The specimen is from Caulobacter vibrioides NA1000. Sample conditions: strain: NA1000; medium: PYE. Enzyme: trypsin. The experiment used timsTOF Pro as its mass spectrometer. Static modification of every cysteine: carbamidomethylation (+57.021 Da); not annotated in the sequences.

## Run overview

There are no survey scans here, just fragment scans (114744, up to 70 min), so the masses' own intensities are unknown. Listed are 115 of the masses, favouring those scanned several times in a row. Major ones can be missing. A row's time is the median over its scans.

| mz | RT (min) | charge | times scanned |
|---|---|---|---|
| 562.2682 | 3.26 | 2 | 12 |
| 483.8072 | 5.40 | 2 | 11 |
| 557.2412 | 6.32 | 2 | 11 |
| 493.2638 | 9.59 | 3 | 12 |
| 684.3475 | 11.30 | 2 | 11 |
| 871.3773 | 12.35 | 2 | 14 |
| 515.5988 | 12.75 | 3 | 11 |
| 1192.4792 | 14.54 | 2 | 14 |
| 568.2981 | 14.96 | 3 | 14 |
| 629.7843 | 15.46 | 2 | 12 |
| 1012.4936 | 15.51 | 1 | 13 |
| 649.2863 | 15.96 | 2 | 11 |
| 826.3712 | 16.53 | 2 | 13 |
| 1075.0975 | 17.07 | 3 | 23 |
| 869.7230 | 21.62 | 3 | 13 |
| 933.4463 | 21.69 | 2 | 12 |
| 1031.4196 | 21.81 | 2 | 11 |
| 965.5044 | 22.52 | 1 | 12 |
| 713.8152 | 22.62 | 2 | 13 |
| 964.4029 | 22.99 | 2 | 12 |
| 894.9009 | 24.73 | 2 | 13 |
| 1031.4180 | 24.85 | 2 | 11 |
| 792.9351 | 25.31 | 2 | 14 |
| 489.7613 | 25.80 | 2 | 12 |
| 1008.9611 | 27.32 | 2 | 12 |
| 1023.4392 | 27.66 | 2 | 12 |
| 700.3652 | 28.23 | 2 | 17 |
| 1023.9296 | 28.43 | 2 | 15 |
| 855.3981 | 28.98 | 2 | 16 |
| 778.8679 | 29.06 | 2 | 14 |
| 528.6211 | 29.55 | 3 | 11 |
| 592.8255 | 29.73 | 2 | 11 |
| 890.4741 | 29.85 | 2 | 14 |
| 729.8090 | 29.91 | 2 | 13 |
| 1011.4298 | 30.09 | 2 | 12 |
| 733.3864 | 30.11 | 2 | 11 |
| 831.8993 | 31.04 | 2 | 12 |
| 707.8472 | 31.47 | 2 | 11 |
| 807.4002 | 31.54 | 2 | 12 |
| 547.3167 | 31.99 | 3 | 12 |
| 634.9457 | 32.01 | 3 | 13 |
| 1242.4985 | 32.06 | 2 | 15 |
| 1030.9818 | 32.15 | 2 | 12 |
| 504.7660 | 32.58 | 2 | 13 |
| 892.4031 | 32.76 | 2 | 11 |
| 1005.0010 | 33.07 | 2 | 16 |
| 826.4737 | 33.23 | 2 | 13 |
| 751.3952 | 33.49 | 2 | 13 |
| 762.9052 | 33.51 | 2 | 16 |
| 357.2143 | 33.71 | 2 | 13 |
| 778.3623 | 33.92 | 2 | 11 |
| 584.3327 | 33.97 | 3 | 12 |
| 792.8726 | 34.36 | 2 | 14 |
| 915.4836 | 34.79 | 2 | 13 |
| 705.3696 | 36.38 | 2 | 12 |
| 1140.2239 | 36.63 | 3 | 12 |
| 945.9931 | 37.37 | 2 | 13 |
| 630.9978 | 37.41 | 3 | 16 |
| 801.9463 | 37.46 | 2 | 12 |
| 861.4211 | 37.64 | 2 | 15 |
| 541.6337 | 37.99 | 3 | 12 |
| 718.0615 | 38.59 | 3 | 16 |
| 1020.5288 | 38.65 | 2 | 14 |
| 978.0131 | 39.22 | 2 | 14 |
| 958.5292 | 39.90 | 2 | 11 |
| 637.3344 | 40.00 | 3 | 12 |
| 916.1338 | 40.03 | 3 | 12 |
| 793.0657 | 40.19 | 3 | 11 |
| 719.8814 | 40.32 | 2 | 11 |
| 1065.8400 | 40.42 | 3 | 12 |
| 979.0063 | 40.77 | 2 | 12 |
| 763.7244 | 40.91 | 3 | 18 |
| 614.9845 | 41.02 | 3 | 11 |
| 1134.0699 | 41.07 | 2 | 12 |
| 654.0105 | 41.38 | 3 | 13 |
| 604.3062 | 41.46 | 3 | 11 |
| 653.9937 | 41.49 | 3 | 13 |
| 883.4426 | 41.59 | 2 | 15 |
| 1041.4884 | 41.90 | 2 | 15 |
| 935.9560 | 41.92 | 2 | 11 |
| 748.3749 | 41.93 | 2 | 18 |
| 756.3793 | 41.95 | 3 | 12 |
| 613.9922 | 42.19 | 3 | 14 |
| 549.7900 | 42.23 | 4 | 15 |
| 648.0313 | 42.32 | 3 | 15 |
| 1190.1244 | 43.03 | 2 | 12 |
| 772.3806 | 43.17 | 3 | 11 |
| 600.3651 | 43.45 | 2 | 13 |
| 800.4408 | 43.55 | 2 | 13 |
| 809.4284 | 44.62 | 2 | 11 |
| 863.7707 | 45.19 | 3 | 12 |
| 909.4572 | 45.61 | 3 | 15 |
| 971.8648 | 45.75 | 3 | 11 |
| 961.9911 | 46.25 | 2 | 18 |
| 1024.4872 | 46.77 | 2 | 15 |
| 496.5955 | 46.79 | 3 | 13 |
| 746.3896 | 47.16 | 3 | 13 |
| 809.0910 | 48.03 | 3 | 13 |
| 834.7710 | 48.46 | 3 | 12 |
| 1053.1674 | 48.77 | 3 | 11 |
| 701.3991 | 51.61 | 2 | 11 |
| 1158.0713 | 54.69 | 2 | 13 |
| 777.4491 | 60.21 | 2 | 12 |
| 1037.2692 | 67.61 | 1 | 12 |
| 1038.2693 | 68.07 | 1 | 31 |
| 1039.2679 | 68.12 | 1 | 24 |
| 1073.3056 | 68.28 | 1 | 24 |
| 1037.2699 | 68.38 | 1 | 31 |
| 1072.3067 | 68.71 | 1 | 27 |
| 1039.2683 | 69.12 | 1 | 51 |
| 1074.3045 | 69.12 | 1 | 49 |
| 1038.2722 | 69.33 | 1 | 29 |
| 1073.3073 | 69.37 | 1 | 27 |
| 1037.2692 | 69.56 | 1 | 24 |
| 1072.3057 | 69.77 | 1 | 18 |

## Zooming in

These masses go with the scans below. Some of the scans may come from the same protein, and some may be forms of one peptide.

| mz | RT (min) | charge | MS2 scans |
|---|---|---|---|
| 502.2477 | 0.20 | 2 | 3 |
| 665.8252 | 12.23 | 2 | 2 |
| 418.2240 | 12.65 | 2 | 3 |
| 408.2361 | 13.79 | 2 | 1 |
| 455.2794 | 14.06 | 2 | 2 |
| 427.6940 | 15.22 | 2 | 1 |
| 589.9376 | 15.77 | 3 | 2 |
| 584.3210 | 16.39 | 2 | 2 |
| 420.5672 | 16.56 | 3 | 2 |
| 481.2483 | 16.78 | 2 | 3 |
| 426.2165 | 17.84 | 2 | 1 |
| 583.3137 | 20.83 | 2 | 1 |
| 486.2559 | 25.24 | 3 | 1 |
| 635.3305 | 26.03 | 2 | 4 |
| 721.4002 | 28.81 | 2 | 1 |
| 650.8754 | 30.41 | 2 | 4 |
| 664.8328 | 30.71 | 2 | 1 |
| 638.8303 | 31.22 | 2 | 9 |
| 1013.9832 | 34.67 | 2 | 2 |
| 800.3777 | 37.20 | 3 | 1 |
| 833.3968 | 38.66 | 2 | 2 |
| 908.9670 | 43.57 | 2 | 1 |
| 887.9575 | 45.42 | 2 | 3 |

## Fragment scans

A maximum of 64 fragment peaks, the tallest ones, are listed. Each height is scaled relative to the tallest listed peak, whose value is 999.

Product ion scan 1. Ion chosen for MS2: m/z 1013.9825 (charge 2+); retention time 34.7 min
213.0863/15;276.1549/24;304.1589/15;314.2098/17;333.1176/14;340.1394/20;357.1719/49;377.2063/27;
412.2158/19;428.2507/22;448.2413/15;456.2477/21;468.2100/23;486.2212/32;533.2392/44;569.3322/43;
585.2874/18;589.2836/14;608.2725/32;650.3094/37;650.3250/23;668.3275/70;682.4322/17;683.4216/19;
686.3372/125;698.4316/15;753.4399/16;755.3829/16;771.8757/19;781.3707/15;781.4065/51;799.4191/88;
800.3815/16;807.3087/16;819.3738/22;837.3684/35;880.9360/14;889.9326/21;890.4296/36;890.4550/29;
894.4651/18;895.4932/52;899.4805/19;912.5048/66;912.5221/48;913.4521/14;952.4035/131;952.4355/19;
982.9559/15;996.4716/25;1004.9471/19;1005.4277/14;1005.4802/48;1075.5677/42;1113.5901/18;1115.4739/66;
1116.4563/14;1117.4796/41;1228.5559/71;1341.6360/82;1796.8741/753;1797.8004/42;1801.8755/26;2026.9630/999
ID: ETPGTTVLLYDQTCATEK
Confidence in the match: 0.99
Also possible: -
From: 2-oxoacid ferredoxin oxidoreductase Vor (vor, A0A0H3CCR2)
Matched peaks: 213.0863 -> b2-H2O, 276.1549 -> y2, 314.2098 -> int(TVL), 377.2063 -> y3, 448.2413 -> y4, 456.2477 -> int(PGTTV), 468.2100 -> b5-H2O, 486.2212 -> b5, 569.3322 -> int(PGTTVL), 608.2725 -> y5, 668.3275 -> b7-H2O, 686.3372 -> b7, 781.4065 -> b8-H2O, 799.4191 -> b8, 819.3738 -> y7-H2O, 837.3684 -> y7, 889.9326 -> y16-H2O++, 890.4296 -> y16-NH3++, 912.5048 -> b9, 952.4035 -> y8, 1005.4802 -> prec-NH3++, 1075.5677 -> b10, 1115.4739 -> y9, 1228.5559 -> y10, 1341.6360 -> y11, 1796.8741 -> y16, 2026.9630 -> prec

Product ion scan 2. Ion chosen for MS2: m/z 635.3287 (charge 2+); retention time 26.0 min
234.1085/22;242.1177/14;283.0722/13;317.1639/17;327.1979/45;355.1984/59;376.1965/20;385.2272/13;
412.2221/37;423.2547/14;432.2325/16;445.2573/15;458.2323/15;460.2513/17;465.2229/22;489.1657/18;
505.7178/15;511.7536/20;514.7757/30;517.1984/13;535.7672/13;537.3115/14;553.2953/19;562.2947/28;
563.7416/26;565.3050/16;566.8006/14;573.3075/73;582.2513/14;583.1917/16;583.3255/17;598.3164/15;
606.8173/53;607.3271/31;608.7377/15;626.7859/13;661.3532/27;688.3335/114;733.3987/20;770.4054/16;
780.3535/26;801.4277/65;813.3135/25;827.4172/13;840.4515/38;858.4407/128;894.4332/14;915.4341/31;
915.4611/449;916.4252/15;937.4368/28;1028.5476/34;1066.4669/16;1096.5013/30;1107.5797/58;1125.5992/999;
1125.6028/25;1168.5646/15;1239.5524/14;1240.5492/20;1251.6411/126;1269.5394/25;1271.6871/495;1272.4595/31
ID: GSPLGGLDQQAAR
Confidence in the match: 0.99
Also possible: -
From: 2-oxoacid ferredoxin oxidoreductase Vor (vor, A0A0H3CCR2)
Matched peaks: 242.1177 -> b3, 355.1984 -> b4, 412.2221 -> b5, 445.2573 -> y4, 458.2323 -> y9++, 514.7757 -> y10++, 553.2953 -> int(PLGGLD), 573.3075 -> y5, 598.3164 -> y12-NH3++, 606.8173 -> y12++, 688.3335 -> y6, 801.4277 -> y7, 858.4407 -> y8, 915.4611 -> y9, 1028.5476 -> y10, 1107.5797 -> y11-H2O, 1125.6028 -> y11

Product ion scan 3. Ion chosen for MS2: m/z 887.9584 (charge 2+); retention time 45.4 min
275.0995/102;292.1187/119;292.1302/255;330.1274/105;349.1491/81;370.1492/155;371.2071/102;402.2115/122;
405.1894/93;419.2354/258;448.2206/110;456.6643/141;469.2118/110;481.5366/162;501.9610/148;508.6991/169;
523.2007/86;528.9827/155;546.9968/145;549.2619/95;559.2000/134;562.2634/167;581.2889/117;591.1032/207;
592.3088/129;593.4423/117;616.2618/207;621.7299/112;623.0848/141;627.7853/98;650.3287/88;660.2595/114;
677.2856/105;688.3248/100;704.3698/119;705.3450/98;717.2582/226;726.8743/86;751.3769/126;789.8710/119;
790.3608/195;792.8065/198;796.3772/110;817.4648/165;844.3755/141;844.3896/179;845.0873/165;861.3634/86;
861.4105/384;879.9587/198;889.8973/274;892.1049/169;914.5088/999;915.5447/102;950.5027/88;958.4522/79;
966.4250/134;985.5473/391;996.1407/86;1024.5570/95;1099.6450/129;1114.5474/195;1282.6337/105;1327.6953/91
ID: YQGVNDLAPGVEIFPR
Confidence in the match: 0.99
Also possible: -
From: 2-oxoacid ferredoxin oxidoreductase Vor (vor, A0A0H3CCR2)
Matched peaks: 275.0995 -> b2-NH3, 292.1302 -> b2, 349.1491 -> b3, 402.2115 -> y3-NH3, 419.2354 -> y3, 448.2206 -> b4, 562.2634 -> b5, 660.2595 -> b6-NH3, 677.2856 -> b6, 790.3608 -> b7, 817.4648 -> y7, 844.3896 -> b8-NH3, 861.4105 -> b8, 914.5088 -> y8, 958.4522 -> b9, 985.5473 -> y9, 1114.5474 -> b11, 1327.6953 -> y12

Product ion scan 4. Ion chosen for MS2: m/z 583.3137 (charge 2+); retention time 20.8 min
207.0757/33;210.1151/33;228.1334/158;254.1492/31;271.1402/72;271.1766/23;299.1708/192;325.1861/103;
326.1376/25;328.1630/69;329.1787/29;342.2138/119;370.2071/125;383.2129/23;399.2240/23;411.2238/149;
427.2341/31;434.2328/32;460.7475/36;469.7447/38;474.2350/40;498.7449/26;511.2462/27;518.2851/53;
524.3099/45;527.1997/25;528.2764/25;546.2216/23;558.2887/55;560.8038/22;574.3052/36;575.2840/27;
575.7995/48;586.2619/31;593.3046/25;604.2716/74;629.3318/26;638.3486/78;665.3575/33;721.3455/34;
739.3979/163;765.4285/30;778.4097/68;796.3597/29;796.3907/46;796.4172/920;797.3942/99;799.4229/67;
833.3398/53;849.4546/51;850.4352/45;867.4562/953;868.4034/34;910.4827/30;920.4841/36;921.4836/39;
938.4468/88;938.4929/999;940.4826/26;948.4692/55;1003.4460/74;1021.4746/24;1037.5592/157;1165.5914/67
ID: GAVAAGTNITYK
Confidence in the match: 0.99
Also possible: -
From: 2-oxoacid ferredoxin oxidoreductase Vor (vor, A0A0H3CCR2)
Matched peaks: 228.1334 -> b3, 271.1766 -> a4, 299.1708 -> b4, 329.1787 -> int(TNI), 342.2138 -> a5, 370.2071 -> b5, 411.2238 -> y3, 427.2341 -> b6, 434.2328 -> y8++, 460.7475 -> y9-H2O++, 469.7447 -> y9++, 524.3099 -> y4, 528.2764 -> b7, 574.3052 -> prec-H2O++, 638.3486 -> y5, 739.3979 -> y6, 778.4097 -> y7-H2O, 796.4172 -> y7, 850.4352 -> y8-NH3, 867.4562 -> y8, 920.4841 -> y9-H2O, 921.4836 -> y9-H2O 13C, 938.4929 -> y9, 1037.5592 -> y10

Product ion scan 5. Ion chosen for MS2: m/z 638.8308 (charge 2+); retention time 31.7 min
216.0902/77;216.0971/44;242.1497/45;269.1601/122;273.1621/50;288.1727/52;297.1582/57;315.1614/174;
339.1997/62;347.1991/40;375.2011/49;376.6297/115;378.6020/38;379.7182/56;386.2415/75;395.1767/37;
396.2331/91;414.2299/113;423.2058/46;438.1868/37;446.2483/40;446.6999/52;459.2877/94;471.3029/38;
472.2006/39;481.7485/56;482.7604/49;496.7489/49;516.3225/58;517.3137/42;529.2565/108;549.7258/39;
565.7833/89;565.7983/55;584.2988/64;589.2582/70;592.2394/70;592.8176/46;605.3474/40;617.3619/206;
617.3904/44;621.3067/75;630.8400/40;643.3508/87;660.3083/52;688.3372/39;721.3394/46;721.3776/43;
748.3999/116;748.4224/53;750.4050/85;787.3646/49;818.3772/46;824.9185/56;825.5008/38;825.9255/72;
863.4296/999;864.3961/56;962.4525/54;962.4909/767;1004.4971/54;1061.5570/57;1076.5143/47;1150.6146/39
ID: AGSVVDMTGLAQK
Confidence in the match: 0.99
Also possible: -
From: 2-oxoacid ferredoxin oxidoreductase Vor (vor, A0A0H3CCR2)
Matched peaks: 216.0971 -> b3, 242.1497 -> int(GLA), 297.1582 -> b4-H2O, 315.1614 -> b4, 414.2299 -> b5, 423.2058 -> y8-H2O++, 459.2877 -> y4, 481.7485 -> y9++, 516.3225 -> y5, 529.2565 -> b6, 565.7983 -> y11-H2O++, 617.3619 -> y6, 660.3083 -> b7, 748.3999 -> y7, 818.3772 -> b9, 863.4296 -> y8, 962.4909 -> y9, 1061.5570 -> y10

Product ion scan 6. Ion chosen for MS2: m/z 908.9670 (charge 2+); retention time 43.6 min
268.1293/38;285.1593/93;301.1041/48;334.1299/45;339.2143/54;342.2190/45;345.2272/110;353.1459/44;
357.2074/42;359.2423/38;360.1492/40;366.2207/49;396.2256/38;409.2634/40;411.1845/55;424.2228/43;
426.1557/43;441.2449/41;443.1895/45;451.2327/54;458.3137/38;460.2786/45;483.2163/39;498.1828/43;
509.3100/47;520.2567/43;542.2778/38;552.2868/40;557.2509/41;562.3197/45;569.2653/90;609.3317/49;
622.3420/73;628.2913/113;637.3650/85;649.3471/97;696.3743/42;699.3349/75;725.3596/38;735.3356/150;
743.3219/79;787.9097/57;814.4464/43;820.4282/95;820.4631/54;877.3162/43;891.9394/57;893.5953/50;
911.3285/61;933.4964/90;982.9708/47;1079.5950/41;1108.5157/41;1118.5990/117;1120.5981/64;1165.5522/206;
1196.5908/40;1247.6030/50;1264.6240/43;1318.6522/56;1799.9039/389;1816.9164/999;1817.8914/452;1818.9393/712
ID: LNGVDAEANLQAFELGR
Confidence in the match: 0.90
Also possible: -
From: 2-oxoacid ferredoxin oxidoreductase Vor (vor, A0A0H3CCR2)
Matched peaks: 268.1293 -> b3-NH3, 285.1593 -> b3, 345.2272 -> y3, 366.2207 -> b4-H2O, 552.2868 -> b6-H2O, 699.3349 -> b7, 820.4282 -> y7, 1108.5157 -> b11-NH3, 1118.5990 -> y10, 1196.5908 -> b12, 1318.6522 -> y12, 1816.9164 -> prec
Probably co-isolated: DLEAQADPFSTDAVALR (2+, m/z 909.95): 359.2423 -> y3, 458.3137 -> y4, 628.2913 -> b6, 743.3219 -> b7

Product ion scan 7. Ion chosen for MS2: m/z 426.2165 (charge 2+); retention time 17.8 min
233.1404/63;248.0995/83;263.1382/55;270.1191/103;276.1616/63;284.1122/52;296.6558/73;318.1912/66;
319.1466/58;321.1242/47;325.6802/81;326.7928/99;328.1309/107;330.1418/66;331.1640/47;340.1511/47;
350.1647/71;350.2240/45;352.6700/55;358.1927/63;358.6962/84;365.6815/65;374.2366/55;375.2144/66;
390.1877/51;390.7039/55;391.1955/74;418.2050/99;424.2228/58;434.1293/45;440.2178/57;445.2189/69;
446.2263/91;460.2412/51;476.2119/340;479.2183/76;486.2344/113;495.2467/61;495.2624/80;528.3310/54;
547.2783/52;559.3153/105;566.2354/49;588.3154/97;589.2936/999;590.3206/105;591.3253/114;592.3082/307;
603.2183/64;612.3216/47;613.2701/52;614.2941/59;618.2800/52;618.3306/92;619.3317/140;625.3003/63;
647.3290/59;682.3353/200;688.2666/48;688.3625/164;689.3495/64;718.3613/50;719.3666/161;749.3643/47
ID: YVLEDGR
Confidence in the match: 0.90
Also possible: -
From: 2-oxoacid ferredoxin oxidoreductase Vor (vor, A0A0H3CCR2)
Matched peaks: 263.1382 -> b2, 330.1418 -> y3-NH3, 476.2119 -> y4, 589.2936 -> y5, 688.3625 -> y6

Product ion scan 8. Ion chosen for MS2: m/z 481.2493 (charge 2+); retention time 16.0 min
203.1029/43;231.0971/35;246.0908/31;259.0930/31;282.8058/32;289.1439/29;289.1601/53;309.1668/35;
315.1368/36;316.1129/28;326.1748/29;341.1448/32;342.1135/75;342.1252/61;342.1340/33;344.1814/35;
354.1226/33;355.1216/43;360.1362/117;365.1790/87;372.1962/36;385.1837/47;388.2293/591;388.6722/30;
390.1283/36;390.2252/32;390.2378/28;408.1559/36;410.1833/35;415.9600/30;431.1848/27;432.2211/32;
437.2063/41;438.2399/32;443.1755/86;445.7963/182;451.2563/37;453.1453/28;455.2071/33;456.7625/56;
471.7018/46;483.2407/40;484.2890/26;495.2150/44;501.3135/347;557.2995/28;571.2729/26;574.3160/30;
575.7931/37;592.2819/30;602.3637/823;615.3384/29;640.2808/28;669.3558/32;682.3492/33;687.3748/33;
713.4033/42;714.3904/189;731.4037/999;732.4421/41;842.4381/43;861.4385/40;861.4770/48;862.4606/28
ID: TEETIVGGR
Confidence in the match: 0.99
Also possible: -
From: 2-oxoacid ferredoxin oxidoreductase Vor (vor, A0A0H3CCR2)
Matched peaks: 203.1029 -> a2, 231.0971 -> b2, 259.0930 -> int(EE), 289.1601 -> y3, 342.1252 -> b3-H2O, 344.1814 -> int(ETI), 360.1362 -> b3, 388.2293 -> y4, 443.1755 -> b4-H2O, 484.2890 -> y5-NH3, 501.3135 -> y5, 602.3637 -> y6, 731.4037 -> y7, 842.4381 -> y8-H2O

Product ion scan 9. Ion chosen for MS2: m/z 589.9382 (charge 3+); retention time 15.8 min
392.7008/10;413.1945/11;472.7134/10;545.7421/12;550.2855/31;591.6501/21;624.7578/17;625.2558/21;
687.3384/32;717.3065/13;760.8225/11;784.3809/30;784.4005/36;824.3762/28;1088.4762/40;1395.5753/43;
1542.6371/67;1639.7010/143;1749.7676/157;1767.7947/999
ID: KPFFCSGCPHNTSTK
Confidence in the match: 0.99
Also possible: -
From: 2-oxoacid ferredoxin oxidoreductase Vor (vor, A0A0H3CCR2)
Matched peaks: 392.7008 -> y7++, 472.7134 -> y8++, 550.2855 -> y5, 624.7578 -> y11++, 625.2558 -> y11++ 13C, 687.3384 -> y6, 717.3065 -> b12++, 760.8225 -> b13++, 784.4005 -> y7, 824.3762 -> b7, 1088.4762 -> y10, 1395.5753 -> y12, 1542.6371 -> y13, 1639.7010 -> y14, 1767.7947 -> prec

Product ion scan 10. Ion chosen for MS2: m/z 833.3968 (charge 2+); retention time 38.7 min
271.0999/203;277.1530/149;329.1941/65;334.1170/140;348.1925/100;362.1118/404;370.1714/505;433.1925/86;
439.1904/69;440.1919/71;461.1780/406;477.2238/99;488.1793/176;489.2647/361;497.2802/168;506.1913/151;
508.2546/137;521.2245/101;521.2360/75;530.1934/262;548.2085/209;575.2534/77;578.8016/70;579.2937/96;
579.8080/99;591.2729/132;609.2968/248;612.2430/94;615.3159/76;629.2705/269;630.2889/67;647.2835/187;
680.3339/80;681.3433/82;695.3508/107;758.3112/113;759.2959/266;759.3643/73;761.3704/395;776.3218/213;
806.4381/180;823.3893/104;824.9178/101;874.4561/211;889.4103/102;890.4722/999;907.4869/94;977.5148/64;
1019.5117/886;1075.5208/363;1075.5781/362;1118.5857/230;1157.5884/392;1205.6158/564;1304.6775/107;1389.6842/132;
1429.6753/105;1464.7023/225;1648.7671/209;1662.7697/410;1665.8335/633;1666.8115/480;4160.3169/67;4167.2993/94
ID: SNCVSVEPLATEFGR
Confidence in the match: 0.99
Also possible: -
From: 2-oxoacid ferredoxin oxidoreductase Vor (vor, A0A0H3CCR2)
Matched peaks: 334.1170 -> a3, 362.1118 -> b3, 461.1780 -> b4, 508.2546 -> y4, 530.1934 -> b5-H2O, 548.2085 -> b5, 609.2968 -> y5, 629.2705 -> b6-H2O, 647.2835 -> b6, 680.3339 -> y6, 758.3112 -> b7-H2O, 759.2959 -> b7-NH3, 776.3218 -> b7, 890.4722 -> y8, 1019.5117 -> y9, 1118.5857 -> y10, 1205.6158 -> y11, 1304.6775 -> y12, 1464.7023 -> y13
Probably co-isolated: LYAENPATGFLPSTGK (2+, m/z 833.43): 277.1530 -> b2, 348.1925 -> b3, 489.2647 -> y5, 591.2729 -> b5, 759.3643 -> b7, 806.4381 -> y8, 907.4869 -> y9, 1075.5781 -> y11

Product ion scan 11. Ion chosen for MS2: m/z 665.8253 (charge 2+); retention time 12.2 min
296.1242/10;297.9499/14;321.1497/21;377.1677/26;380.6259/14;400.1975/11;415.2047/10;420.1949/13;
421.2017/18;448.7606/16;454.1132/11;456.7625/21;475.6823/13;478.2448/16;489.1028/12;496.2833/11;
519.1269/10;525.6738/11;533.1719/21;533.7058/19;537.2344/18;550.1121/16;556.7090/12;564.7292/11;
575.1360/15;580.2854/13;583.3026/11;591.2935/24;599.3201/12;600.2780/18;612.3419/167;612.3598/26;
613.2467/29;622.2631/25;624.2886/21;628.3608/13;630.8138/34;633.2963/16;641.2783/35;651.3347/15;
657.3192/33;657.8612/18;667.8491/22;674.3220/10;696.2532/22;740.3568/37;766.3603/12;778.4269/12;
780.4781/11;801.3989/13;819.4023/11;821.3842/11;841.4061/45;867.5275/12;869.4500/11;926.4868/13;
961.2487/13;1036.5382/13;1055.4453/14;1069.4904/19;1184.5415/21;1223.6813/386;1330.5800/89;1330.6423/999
ID: MRHSEVTLDDK
Confidence in the match: 0.90
Also possible: -
From: 2-oxoacid ferredoxin oxidoreductase Vor (vor, A0A0H3CCR2)
Matched peaks: 321.1497 -> b5++, 377.1677 -> y3, 421.2017 -> b7++, 591.2935 -> y5, 641.2783 -> b5, 657.3192 -> prec-NH3++, 740.3568 -> b6, 801.3989 -> y7-H2O, 819.4023 -> y7, 841.4061 -> b7, 1069.4904 -> b9, 1184.5415 -> b10, 1330.6423 -> prec

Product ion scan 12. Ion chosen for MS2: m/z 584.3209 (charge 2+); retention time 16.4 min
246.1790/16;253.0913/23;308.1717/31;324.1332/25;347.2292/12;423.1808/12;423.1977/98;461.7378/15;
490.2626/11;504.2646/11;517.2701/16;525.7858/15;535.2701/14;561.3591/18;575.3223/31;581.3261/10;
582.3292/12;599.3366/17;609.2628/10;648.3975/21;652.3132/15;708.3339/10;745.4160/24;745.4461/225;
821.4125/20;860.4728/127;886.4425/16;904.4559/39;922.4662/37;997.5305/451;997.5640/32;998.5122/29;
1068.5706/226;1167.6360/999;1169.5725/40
ID: VAHDPSTLTVK
Confidence in the match: 0.99
Also possible: -
From: 2-oxoacid ferredoxin oxidoreductase Vor (vor, A0A0H3CCR2)
Matched peaks: 246.1790 -> y2, 253.0913 -> int(HD), 308.1717 -> b3, 324.1332 -> int(AHD), 347.2292 -> y3, 423.1977 -> b4, 461.7378 -> b9++, 490.2626 -> y9-H2O++, 525.7858 -> y10-H2O++, 561.3591 -> y5, 575.3223 -> prec-H2O++, 599.3366 -> int(PSTLTV), 648.3975 -> y6, 708.3339 -> b7, 745.4461 -> y7, 821.4125 -> b8, 860.4728 -> y8, 904.4559 -> b9-H2O, 922.4662 -> b9, 997.5305 -> y9, 1068.5706 -> y10, 1167.6360 -> prec

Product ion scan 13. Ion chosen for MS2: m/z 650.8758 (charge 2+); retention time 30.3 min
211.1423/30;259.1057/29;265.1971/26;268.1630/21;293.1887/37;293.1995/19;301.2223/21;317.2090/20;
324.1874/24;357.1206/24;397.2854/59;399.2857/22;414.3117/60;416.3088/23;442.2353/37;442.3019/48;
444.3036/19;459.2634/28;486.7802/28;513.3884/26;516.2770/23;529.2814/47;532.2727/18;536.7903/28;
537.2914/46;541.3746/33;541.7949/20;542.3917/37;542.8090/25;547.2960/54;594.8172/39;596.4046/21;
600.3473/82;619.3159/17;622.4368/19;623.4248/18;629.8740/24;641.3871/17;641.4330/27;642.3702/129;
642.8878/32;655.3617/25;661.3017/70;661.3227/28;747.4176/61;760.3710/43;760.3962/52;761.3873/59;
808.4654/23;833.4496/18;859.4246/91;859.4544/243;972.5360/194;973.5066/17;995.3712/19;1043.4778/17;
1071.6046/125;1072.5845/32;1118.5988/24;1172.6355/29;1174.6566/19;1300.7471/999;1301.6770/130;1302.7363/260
ID: KTVIVVDELER
Confidence in the match: 0.99
Also possible: -
From: 2-oxoacid ferredoxin oxidoreductase Vor (vor, A0A0H3CCR2)
Matched peaks: 301.2223 -> a3, 442.3019 -> b4, 486.7802 -> y8++, 541.3746 -> b5, 622.4368 -> b6-H2O, 623.4248 -> b6-NH3, 642.3702 -> prec-NH3++, 661.3227 -> y5, 760.3710 -> y6, 859.4544 -> y7, 972.5360 -> y8, 1071.6046 -> y9, 1172.6355 -> y10, 1300.7471 -> prec

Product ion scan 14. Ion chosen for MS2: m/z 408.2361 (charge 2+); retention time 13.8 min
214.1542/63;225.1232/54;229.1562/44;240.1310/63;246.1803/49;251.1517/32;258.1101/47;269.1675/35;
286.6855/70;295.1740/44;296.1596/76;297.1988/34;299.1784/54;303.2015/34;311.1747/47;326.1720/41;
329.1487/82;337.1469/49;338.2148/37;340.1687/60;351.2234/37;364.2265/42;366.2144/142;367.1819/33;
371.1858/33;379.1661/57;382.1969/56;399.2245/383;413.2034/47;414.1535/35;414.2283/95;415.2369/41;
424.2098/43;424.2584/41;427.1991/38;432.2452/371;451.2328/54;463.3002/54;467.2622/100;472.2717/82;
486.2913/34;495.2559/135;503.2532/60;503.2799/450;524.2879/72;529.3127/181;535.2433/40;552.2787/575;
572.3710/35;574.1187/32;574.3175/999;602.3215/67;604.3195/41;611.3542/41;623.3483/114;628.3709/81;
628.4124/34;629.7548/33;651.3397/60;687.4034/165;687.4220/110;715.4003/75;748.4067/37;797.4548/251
ID: QLAAEGVK
Confidence in the match: 0.99
Also possible: -
From: 2-oxoacid ferredoxin oxidoreductase Vor (vor, A0A0H3CCR2)
Matched peaks: 214.1542 -> a2, 225.1232 -> b2-NH3, 229.1562 -> y2-NH3, 246.1803 -> y2, 295.1740 -> b3-H2O, 296.1596 -> b3-NH3, 303.2015 -> y3, 366.2144 -> b4-H2O, 399.2245 -> prec-H2O++, 432.2452 -> y4, 495.2559 -> b5-H2O, 503.2799 -> y5, 552.2787 -> b6-H2O, 574.3175 -> y6, 651.3397 -> b7-H2O, 687.4034 -> y7

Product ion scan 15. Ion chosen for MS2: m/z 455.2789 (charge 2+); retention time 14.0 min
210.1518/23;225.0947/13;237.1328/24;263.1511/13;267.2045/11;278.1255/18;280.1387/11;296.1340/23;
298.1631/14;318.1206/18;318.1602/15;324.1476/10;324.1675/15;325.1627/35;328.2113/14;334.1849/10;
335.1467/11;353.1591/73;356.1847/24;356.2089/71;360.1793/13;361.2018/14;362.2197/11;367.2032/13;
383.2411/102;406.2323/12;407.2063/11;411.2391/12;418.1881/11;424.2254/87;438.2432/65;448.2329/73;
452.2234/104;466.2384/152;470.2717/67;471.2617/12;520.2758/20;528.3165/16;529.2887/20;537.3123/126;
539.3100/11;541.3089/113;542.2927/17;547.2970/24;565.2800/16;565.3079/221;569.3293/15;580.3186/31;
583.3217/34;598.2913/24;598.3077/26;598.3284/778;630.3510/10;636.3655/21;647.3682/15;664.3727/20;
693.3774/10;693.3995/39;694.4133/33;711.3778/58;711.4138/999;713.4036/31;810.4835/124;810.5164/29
ID: VVLGASHVK
Confidence in the match: 0.99
Also possible: -
From: 2-oxoacid ferredoxin oxidoreductase Vor (vor, A0A0H3CCR2)
Matched peaks: 237.1328 -> int(HV), 278.1255 -> int(ASH-H2O), 296.1340 -> int(ASH), 324.1675 -> int(SHV), 353.1591 -> int(GASH), 356.2089 -> y7++, 383.2411 -> y3, 470.2717 -> y4, 541.3089 -> y5, 580.3186 -> y6-H2O, 598.3284 -> y6, 664.3727 -> b7, 693.3995 -> y7-H2O, 711.4138 -> y7, 810.4835 -> y8

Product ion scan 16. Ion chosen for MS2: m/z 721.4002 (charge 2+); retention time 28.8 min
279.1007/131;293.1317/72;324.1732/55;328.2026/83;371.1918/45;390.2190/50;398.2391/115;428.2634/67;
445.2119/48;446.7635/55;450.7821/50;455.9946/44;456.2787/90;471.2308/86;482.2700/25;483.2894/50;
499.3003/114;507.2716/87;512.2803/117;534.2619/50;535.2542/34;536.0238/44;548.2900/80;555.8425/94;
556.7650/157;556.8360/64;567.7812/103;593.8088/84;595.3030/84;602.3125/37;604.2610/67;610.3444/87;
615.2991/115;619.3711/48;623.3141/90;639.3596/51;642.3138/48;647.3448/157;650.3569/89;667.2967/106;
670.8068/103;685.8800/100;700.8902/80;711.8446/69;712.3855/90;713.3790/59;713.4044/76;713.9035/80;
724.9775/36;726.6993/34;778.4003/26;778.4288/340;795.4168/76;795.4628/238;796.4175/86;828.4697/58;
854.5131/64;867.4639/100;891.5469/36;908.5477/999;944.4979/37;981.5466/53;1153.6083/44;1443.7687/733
ID: AALYDLPAQARPR
Confidence in the match: 0.99
Also possible: -
From: 2-oxoacid ferredoxin oxidoreductase Vor (vor, A0A0H3CCR2)
Matched peaks: 398.2391 -> y7++, 499.3003 -> y4, 512.2803 -> y9++, 534.2619 -> b5, 593.8088 -> y10++, 610.3444 -> y5-NH3, 647.3448 -> b6, 650.3569 -> y11++, 685.8800 -> y12++, 712.3855 -> prec-H2O++, 778.4288 -> y7-NH3, 795.4628 -> y7, 908.5477 -> y8, 1153.6083 -> b11-NH3

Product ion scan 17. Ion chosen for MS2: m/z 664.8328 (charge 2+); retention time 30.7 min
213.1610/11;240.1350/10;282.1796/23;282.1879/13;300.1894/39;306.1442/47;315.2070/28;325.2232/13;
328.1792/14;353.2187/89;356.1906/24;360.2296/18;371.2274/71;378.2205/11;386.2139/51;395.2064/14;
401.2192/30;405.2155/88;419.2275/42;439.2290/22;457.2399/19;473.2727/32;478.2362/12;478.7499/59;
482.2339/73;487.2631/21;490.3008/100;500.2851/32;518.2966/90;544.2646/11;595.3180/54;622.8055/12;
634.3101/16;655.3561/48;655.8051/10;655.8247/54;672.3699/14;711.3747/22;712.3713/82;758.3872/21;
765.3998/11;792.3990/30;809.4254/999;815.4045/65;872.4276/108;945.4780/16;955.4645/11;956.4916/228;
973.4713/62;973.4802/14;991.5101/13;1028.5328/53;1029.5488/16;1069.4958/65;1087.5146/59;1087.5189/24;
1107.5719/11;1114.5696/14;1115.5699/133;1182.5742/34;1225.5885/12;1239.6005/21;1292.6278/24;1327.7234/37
ID: AGLNTGGYLSGYR
Confidence in the match: 0.99
Also possible: -
From: 2-oxoacid ferredoxin oxidoreductase Vor (vor, A0A0H3CCR2)
Matched peaks: 356.1906 -> b4, 395.2064 -> y3, 439.2290 -> b5-H2O, 457.2399 -> b5, 478.2362 -> y9-H2O++, 482.2339 -> y4, 544.2646 -> y10++, 595.3180 -> y5, 655.8247 -> prec-H2O++, 758.3872 -> y6, 815.4045 -> y7, 872.4276 -> y8, 955.4645 -> y9-H2O, 973.4713 -> y9, 1069.4958 -> y10-H2O, 1087.5146 -> y10, 1182.5742 -> y11-H2O, 1239.6005 -> y12-H2O
Probably co-isolated: LVSAFPGPATPNR (2+, m/z 663.86): 213.1610 -> b2, 300.1894 -> b3, 371.2274 -> b4, 386.2139 -> y3, 487.2631 -> y4, 518.2966 -> b5, 655.3561 -> y6, 672.3699 -> b7, 712.3713 -> y7, 809.4254 -> y8, 956.4916 -> y9, 1114.5696 -> y11

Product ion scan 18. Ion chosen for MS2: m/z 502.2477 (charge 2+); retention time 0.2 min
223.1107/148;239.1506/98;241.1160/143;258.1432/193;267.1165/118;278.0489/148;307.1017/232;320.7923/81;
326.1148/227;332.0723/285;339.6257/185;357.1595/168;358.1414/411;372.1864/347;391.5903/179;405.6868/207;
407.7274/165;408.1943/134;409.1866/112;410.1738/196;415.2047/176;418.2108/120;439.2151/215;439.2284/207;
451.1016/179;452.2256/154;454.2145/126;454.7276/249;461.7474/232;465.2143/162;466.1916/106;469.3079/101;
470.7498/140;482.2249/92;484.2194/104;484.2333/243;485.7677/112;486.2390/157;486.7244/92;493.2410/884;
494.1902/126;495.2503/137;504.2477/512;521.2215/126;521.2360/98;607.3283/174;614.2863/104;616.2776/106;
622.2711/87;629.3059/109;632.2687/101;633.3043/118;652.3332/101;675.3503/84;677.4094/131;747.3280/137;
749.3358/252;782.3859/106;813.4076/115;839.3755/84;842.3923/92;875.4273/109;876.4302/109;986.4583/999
ID: QKDQPMEK
Confidence in the match: 0.98
Also possible: -
From: 2-oxoacid ferredoxin oxidoreductase Vor (vor, A0A0H3CCR2)
Matched peaks: 239.1506 -> b2-H2O, 258.1432 -> y2-H2O, 357.1595 -> int(QPM), 358.1414 -> int(PME), 372.1864 -> b3, 486.2390 -> y4-H2O, 493.2410 -> prec-H2O++, 504.2477 -> y4, 614.2863 -> y5-H2O, 747.3280 -> y6, 839.3755 -> b7-H2O, 875.4273 -> y7, 876.4302 -> y7 13C

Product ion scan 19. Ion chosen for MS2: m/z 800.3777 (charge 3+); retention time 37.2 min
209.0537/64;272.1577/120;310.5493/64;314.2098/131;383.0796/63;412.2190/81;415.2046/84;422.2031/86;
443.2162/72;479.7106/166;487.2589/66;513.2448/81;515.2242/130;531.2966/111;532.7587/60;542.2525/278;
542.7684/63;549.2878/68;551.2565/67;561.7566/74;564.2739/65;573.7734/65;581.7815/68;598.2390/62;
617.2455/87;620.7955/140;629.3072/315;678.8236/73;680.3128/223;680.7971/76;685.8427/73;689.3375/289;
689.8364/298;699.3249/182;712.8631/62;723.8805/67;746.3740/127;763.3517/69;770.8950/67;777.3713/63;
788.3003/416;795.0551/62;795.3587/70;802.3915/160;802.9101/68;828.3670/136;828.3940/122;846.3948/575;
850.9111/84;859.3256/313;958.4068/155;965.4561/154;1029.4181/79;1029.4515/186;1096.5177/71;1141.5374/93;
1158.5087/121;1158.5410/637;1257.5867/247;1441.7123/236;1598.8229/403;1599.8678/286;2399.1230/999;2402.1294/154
ID: HANFAGTFPTGGVLAVAGDDHGCK
Confidence in the match: 0.90
Also possible: -
From: 2-oxoacid ferredoxin oxidoreductase Vor (vor, A0A0H3CCR2)
Matched peaks: 412.2190 -> int(PTGGV), 479.7106 -> y9++, 515.2242 -> y10++, 542.2525 -> b11-H2O++, 551.2565 -> b11++, 598.2390 -> y5-H2O, 620.7955 -> b13-NH3++, 629.3072 -> b13++, 685.8427 -> b14++, 699.3249 -> b7, 712.8631 -> b15-NH3++, 770.8950 -> b16++, 777.3713 -> y16++, 788.3003 -> y7, 828.3670 -> b8-H2O, 846.3948 -> b8, 850.9111 -> y17++, 859.3256 -> y8, 958.4068 -> y9, 965.4561 -> y20++, 1029.4515 -> y10, 1158.5410 -> b12, 1257.5867 -> b13, 1441.7123 -> b15, 2399.1230 -> prec

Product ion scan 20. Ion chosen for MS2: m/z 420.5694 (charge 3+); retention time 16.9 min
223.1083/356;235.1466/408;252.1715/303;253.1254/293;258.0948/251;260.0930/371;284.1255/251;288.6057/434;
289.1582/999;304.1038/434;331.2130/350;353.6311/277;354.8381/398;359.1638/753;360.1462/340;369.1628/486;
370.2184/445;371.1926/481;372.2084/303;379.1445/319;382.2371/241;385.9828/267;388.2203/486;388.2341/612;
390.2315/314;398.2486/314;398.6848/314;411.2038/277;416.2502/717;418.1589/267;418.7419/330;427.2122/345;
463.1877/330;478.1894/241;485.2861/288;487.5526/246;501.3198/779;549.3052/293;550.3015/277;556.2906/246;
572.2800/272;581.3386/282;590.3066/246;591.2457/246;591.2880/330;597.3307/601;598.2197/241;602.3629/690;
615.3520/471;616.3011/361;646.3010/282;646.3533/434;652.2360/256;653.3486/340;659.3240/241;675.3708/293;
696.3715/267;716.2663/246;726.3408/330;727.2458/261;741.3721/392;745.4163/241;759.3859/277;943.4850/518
Compared with scan 8, the neutral mass is about 298.20 Da heavier. Recurring here: that scan's y3, y4, y5 and y6.
ID: IGKTEETIVGGR
Confidence in the match: 0.90
Also possible: -
From: 2-oxoacid ferredoxin oxidoreductase Vor (vor, A0A0H3CCR2)
Matched peaks: 289.1582 -> y3, 370.2184 -> y4-H2O, 371.1926 -> b7-H2O++, 388.2341 -> y4, 501.3198 -> y5, 602.3629 -> y6, 741.3721 -> b7-H2O, 759.3859 -> b7, 943.4850 -> y9-H2O

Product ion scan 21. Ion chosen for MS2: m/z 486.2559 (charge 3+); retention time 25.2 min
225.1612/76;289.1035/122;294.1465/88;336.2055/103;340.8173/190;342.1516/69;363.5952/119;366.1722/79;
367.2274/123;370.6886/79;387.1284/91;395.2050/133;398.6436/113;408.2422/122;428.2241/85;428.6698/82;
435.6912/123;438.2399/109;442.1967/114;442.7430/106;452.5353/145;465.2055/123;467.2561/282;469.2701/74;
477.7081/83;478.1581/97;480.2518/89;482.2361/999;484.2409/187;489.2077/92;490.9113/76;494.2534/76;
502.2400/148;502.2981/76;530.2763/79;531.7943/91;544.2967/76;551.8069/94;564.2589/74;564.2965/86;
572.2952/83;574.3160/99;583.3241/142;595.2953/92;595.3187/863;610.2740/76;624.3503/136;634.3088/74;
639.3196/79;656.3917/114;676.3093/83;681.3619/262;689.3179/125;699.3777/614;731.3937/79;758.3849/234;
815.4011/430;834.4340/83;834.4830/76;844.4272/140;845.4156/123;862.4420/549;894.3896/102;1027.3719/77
Relative to scan 17, the neutral mass is about 128.09 Da heavier. Shared peaks include scan 17's y3, y4, y5, y6 and y7.
ID: KAGLNTGGYLSGYR
Confidence in the match: 0.90
Also possible: -
From: 2-oxoacid ferredoxin oxidoreductase Vor (vor, A0A0H3CCR2)
Matched peaks: 370.6886 -> y6-H2O++, 395.2050 -> y3, 465.2055 -> y4-NH3, 467.2561 -> b5-NH3, 480.2518 -> prec-H2O+++, 482.2361 -> y4, 595.3187 -> y5, 624.3503 -> b7-H2O, 681.3619 -> b8-H2O, 699.3777 -> b8, 758.3849 -> y6, 815.4011 -> y7, 844.4272 -> b9-H2O, 845.4156 -> b9-NH3, 862.4420 -> b9

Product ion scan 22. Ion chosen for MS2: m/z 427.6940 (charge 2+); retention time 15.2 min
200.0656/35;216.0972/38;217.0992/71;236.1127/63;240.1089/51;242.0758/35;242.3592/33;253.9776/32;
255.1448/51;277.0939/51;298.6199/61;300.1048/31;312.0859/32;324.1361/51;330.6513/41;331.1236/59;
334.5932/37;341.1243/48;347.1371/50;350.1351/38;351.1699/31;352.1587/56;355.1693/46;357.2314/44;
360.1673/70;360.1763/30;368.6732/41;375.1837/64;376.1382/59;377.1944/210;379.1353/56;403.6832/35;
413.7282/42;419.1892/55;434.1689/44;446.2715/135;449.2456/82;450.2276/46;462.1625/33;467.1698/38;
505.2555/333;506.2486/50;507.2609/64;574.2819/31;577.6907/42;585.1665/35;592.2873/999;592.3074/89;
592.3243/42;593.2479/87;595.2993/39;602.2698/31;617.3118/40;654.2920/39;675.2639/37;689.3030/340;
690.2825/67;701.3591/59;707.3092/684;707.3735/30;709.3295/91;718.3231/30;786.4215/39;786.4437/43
ID: FDSGAMAR
Confidence in the match: 0.99
Also possible: -
From: 2-oxoacid ferredoxin oxidoreductase Vor (vor, A0A0H3CCR2)
Matched peaks: 216.0972 -> int(SGA), 331.1236 -> int(DSGA), 347.1371 -> int(SGAM), 350.1351 -> b3, 360.1673 -> y3-NH3, 377.1944 -> y3, 505.2555 -> y5, 574.2819 -> y6-H2O, 592.2873 -> y6, 689.3030 -> y7-H2O, 690.2825 -> y7-NH3, 707.3092 -> y7

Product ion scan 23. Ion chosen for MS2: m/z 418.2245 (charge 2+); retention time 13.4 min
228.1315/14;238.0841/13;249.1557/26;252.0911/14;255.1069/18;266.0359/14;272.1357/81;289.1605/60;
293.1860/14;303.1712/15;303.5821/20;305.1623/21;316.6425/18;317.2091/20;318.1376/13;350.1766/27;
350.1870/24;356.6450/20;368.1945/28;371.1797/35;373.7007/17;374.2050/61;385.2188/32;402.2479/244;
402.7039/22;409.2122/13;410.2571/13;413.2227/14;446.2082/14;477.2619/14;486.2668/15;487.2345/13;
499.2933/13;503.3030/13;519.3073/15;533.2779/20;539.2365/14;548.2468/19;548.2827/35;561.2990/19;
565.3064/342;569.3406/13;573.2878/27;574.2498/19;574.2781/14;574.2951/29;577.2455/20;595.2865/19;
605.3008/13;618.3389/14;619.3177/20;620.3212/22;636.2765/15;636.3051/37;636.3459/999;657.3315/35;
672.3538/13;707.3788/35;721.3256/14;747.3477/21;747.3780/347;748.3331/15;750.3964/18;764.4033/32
ID: AQAYLNR
Confidence in the match: 0.99
Also possible: -
From: 2-oxoacid ferredoxin oxidoreductase Vor (vor, A0A0H3CCR2)
Matched peaks: 228.1315 -> int(LN), 272.1357 -> y2-NH3, 289.1605 -> y2, 385.2188 -> y3-NH3, 402.2479 -> y3, 409.2122 -> prec-H2O++, 548.2827 -> y4-NH3, 565.3064 -> y4, 619.3177 -> y5-NH3, 636.3459 -> y5, 747.3780 -> y6-NH3, 764.4033 -> y6

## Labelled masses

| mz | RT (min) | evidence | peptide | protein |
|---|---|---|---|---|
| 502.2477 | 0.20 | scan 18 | QKDQPMEK | vor |
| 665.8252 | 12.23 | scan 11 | MRHSEVTLDDK | vor |
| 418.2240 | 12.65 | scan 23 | AQAYLNR | vor |
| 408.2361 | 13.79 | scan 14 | QLAAEGVK | vor |
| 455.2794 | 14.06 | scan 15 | VVLGASHVK | vor |
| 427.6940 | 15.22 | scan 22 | FDSGAMAR | vor |
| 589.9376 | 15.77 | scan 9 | KPFFCSGCPHNTSTK | vor |
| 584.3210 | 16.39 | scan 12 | VAHDPSTLTVK | vor |
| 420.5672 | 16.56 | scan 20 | IGKTEETIVGGR | vor |
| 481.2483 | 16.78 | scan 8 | TEETIVGGR | vor |
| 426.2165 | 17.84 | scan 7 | YVLEDGR | vor |
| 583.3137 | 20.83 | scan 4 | GAVAAGTNITYK | vor |
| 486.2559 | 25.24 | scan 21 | KAGLNTGGYLSGYR | vor |
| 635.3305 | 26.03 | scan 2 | GSPLGGLDQQAAR | vor |
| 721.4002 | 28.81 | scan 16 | AALYDLPAQARPR | vor |
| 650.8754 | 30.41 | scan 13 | KTVIVVDELER | vor |
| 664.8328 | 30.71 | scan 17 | AGLNTGGYLSGYR | vor |
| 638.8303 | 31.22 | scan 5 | AGSVVDMTGLAQK | vor |
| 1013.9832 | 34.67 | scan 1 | ETPGTTVLLYDQTCATEK | vor |
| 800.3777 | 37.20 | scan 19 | HANFAGTFPTGGVLAVAGDDHGCK | vor |
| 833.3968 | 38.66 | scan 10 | SNCVSVEPLATEFGR | vor |
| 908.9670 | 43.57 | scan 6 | LNGVDAEANLQAFELGR | vor |
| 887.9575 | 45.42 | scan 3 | YQGVNDLAPGVEIFPR | vor |

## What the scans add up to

- Scans 1, 2, 3, 4, 5, 6, 7, 8, 9, 10, 11, 12, 13, 14, 15, 16, 17, 18, 19, 20, 21, 22 and 23: 23 peptides of 2-oxoacid ferredoxin oxidoreductase Vor (vor, A0A0H3CCR2). These scans cover residues 1-18, 40-66, 128-151, 237-244, 268-276, 355-367, 408-414, 432-446, 514-525, 552-586, 598-615, 648-662, 749-761, 771-782, 835-842, 897-913 and 915-925 of its 1146 residues.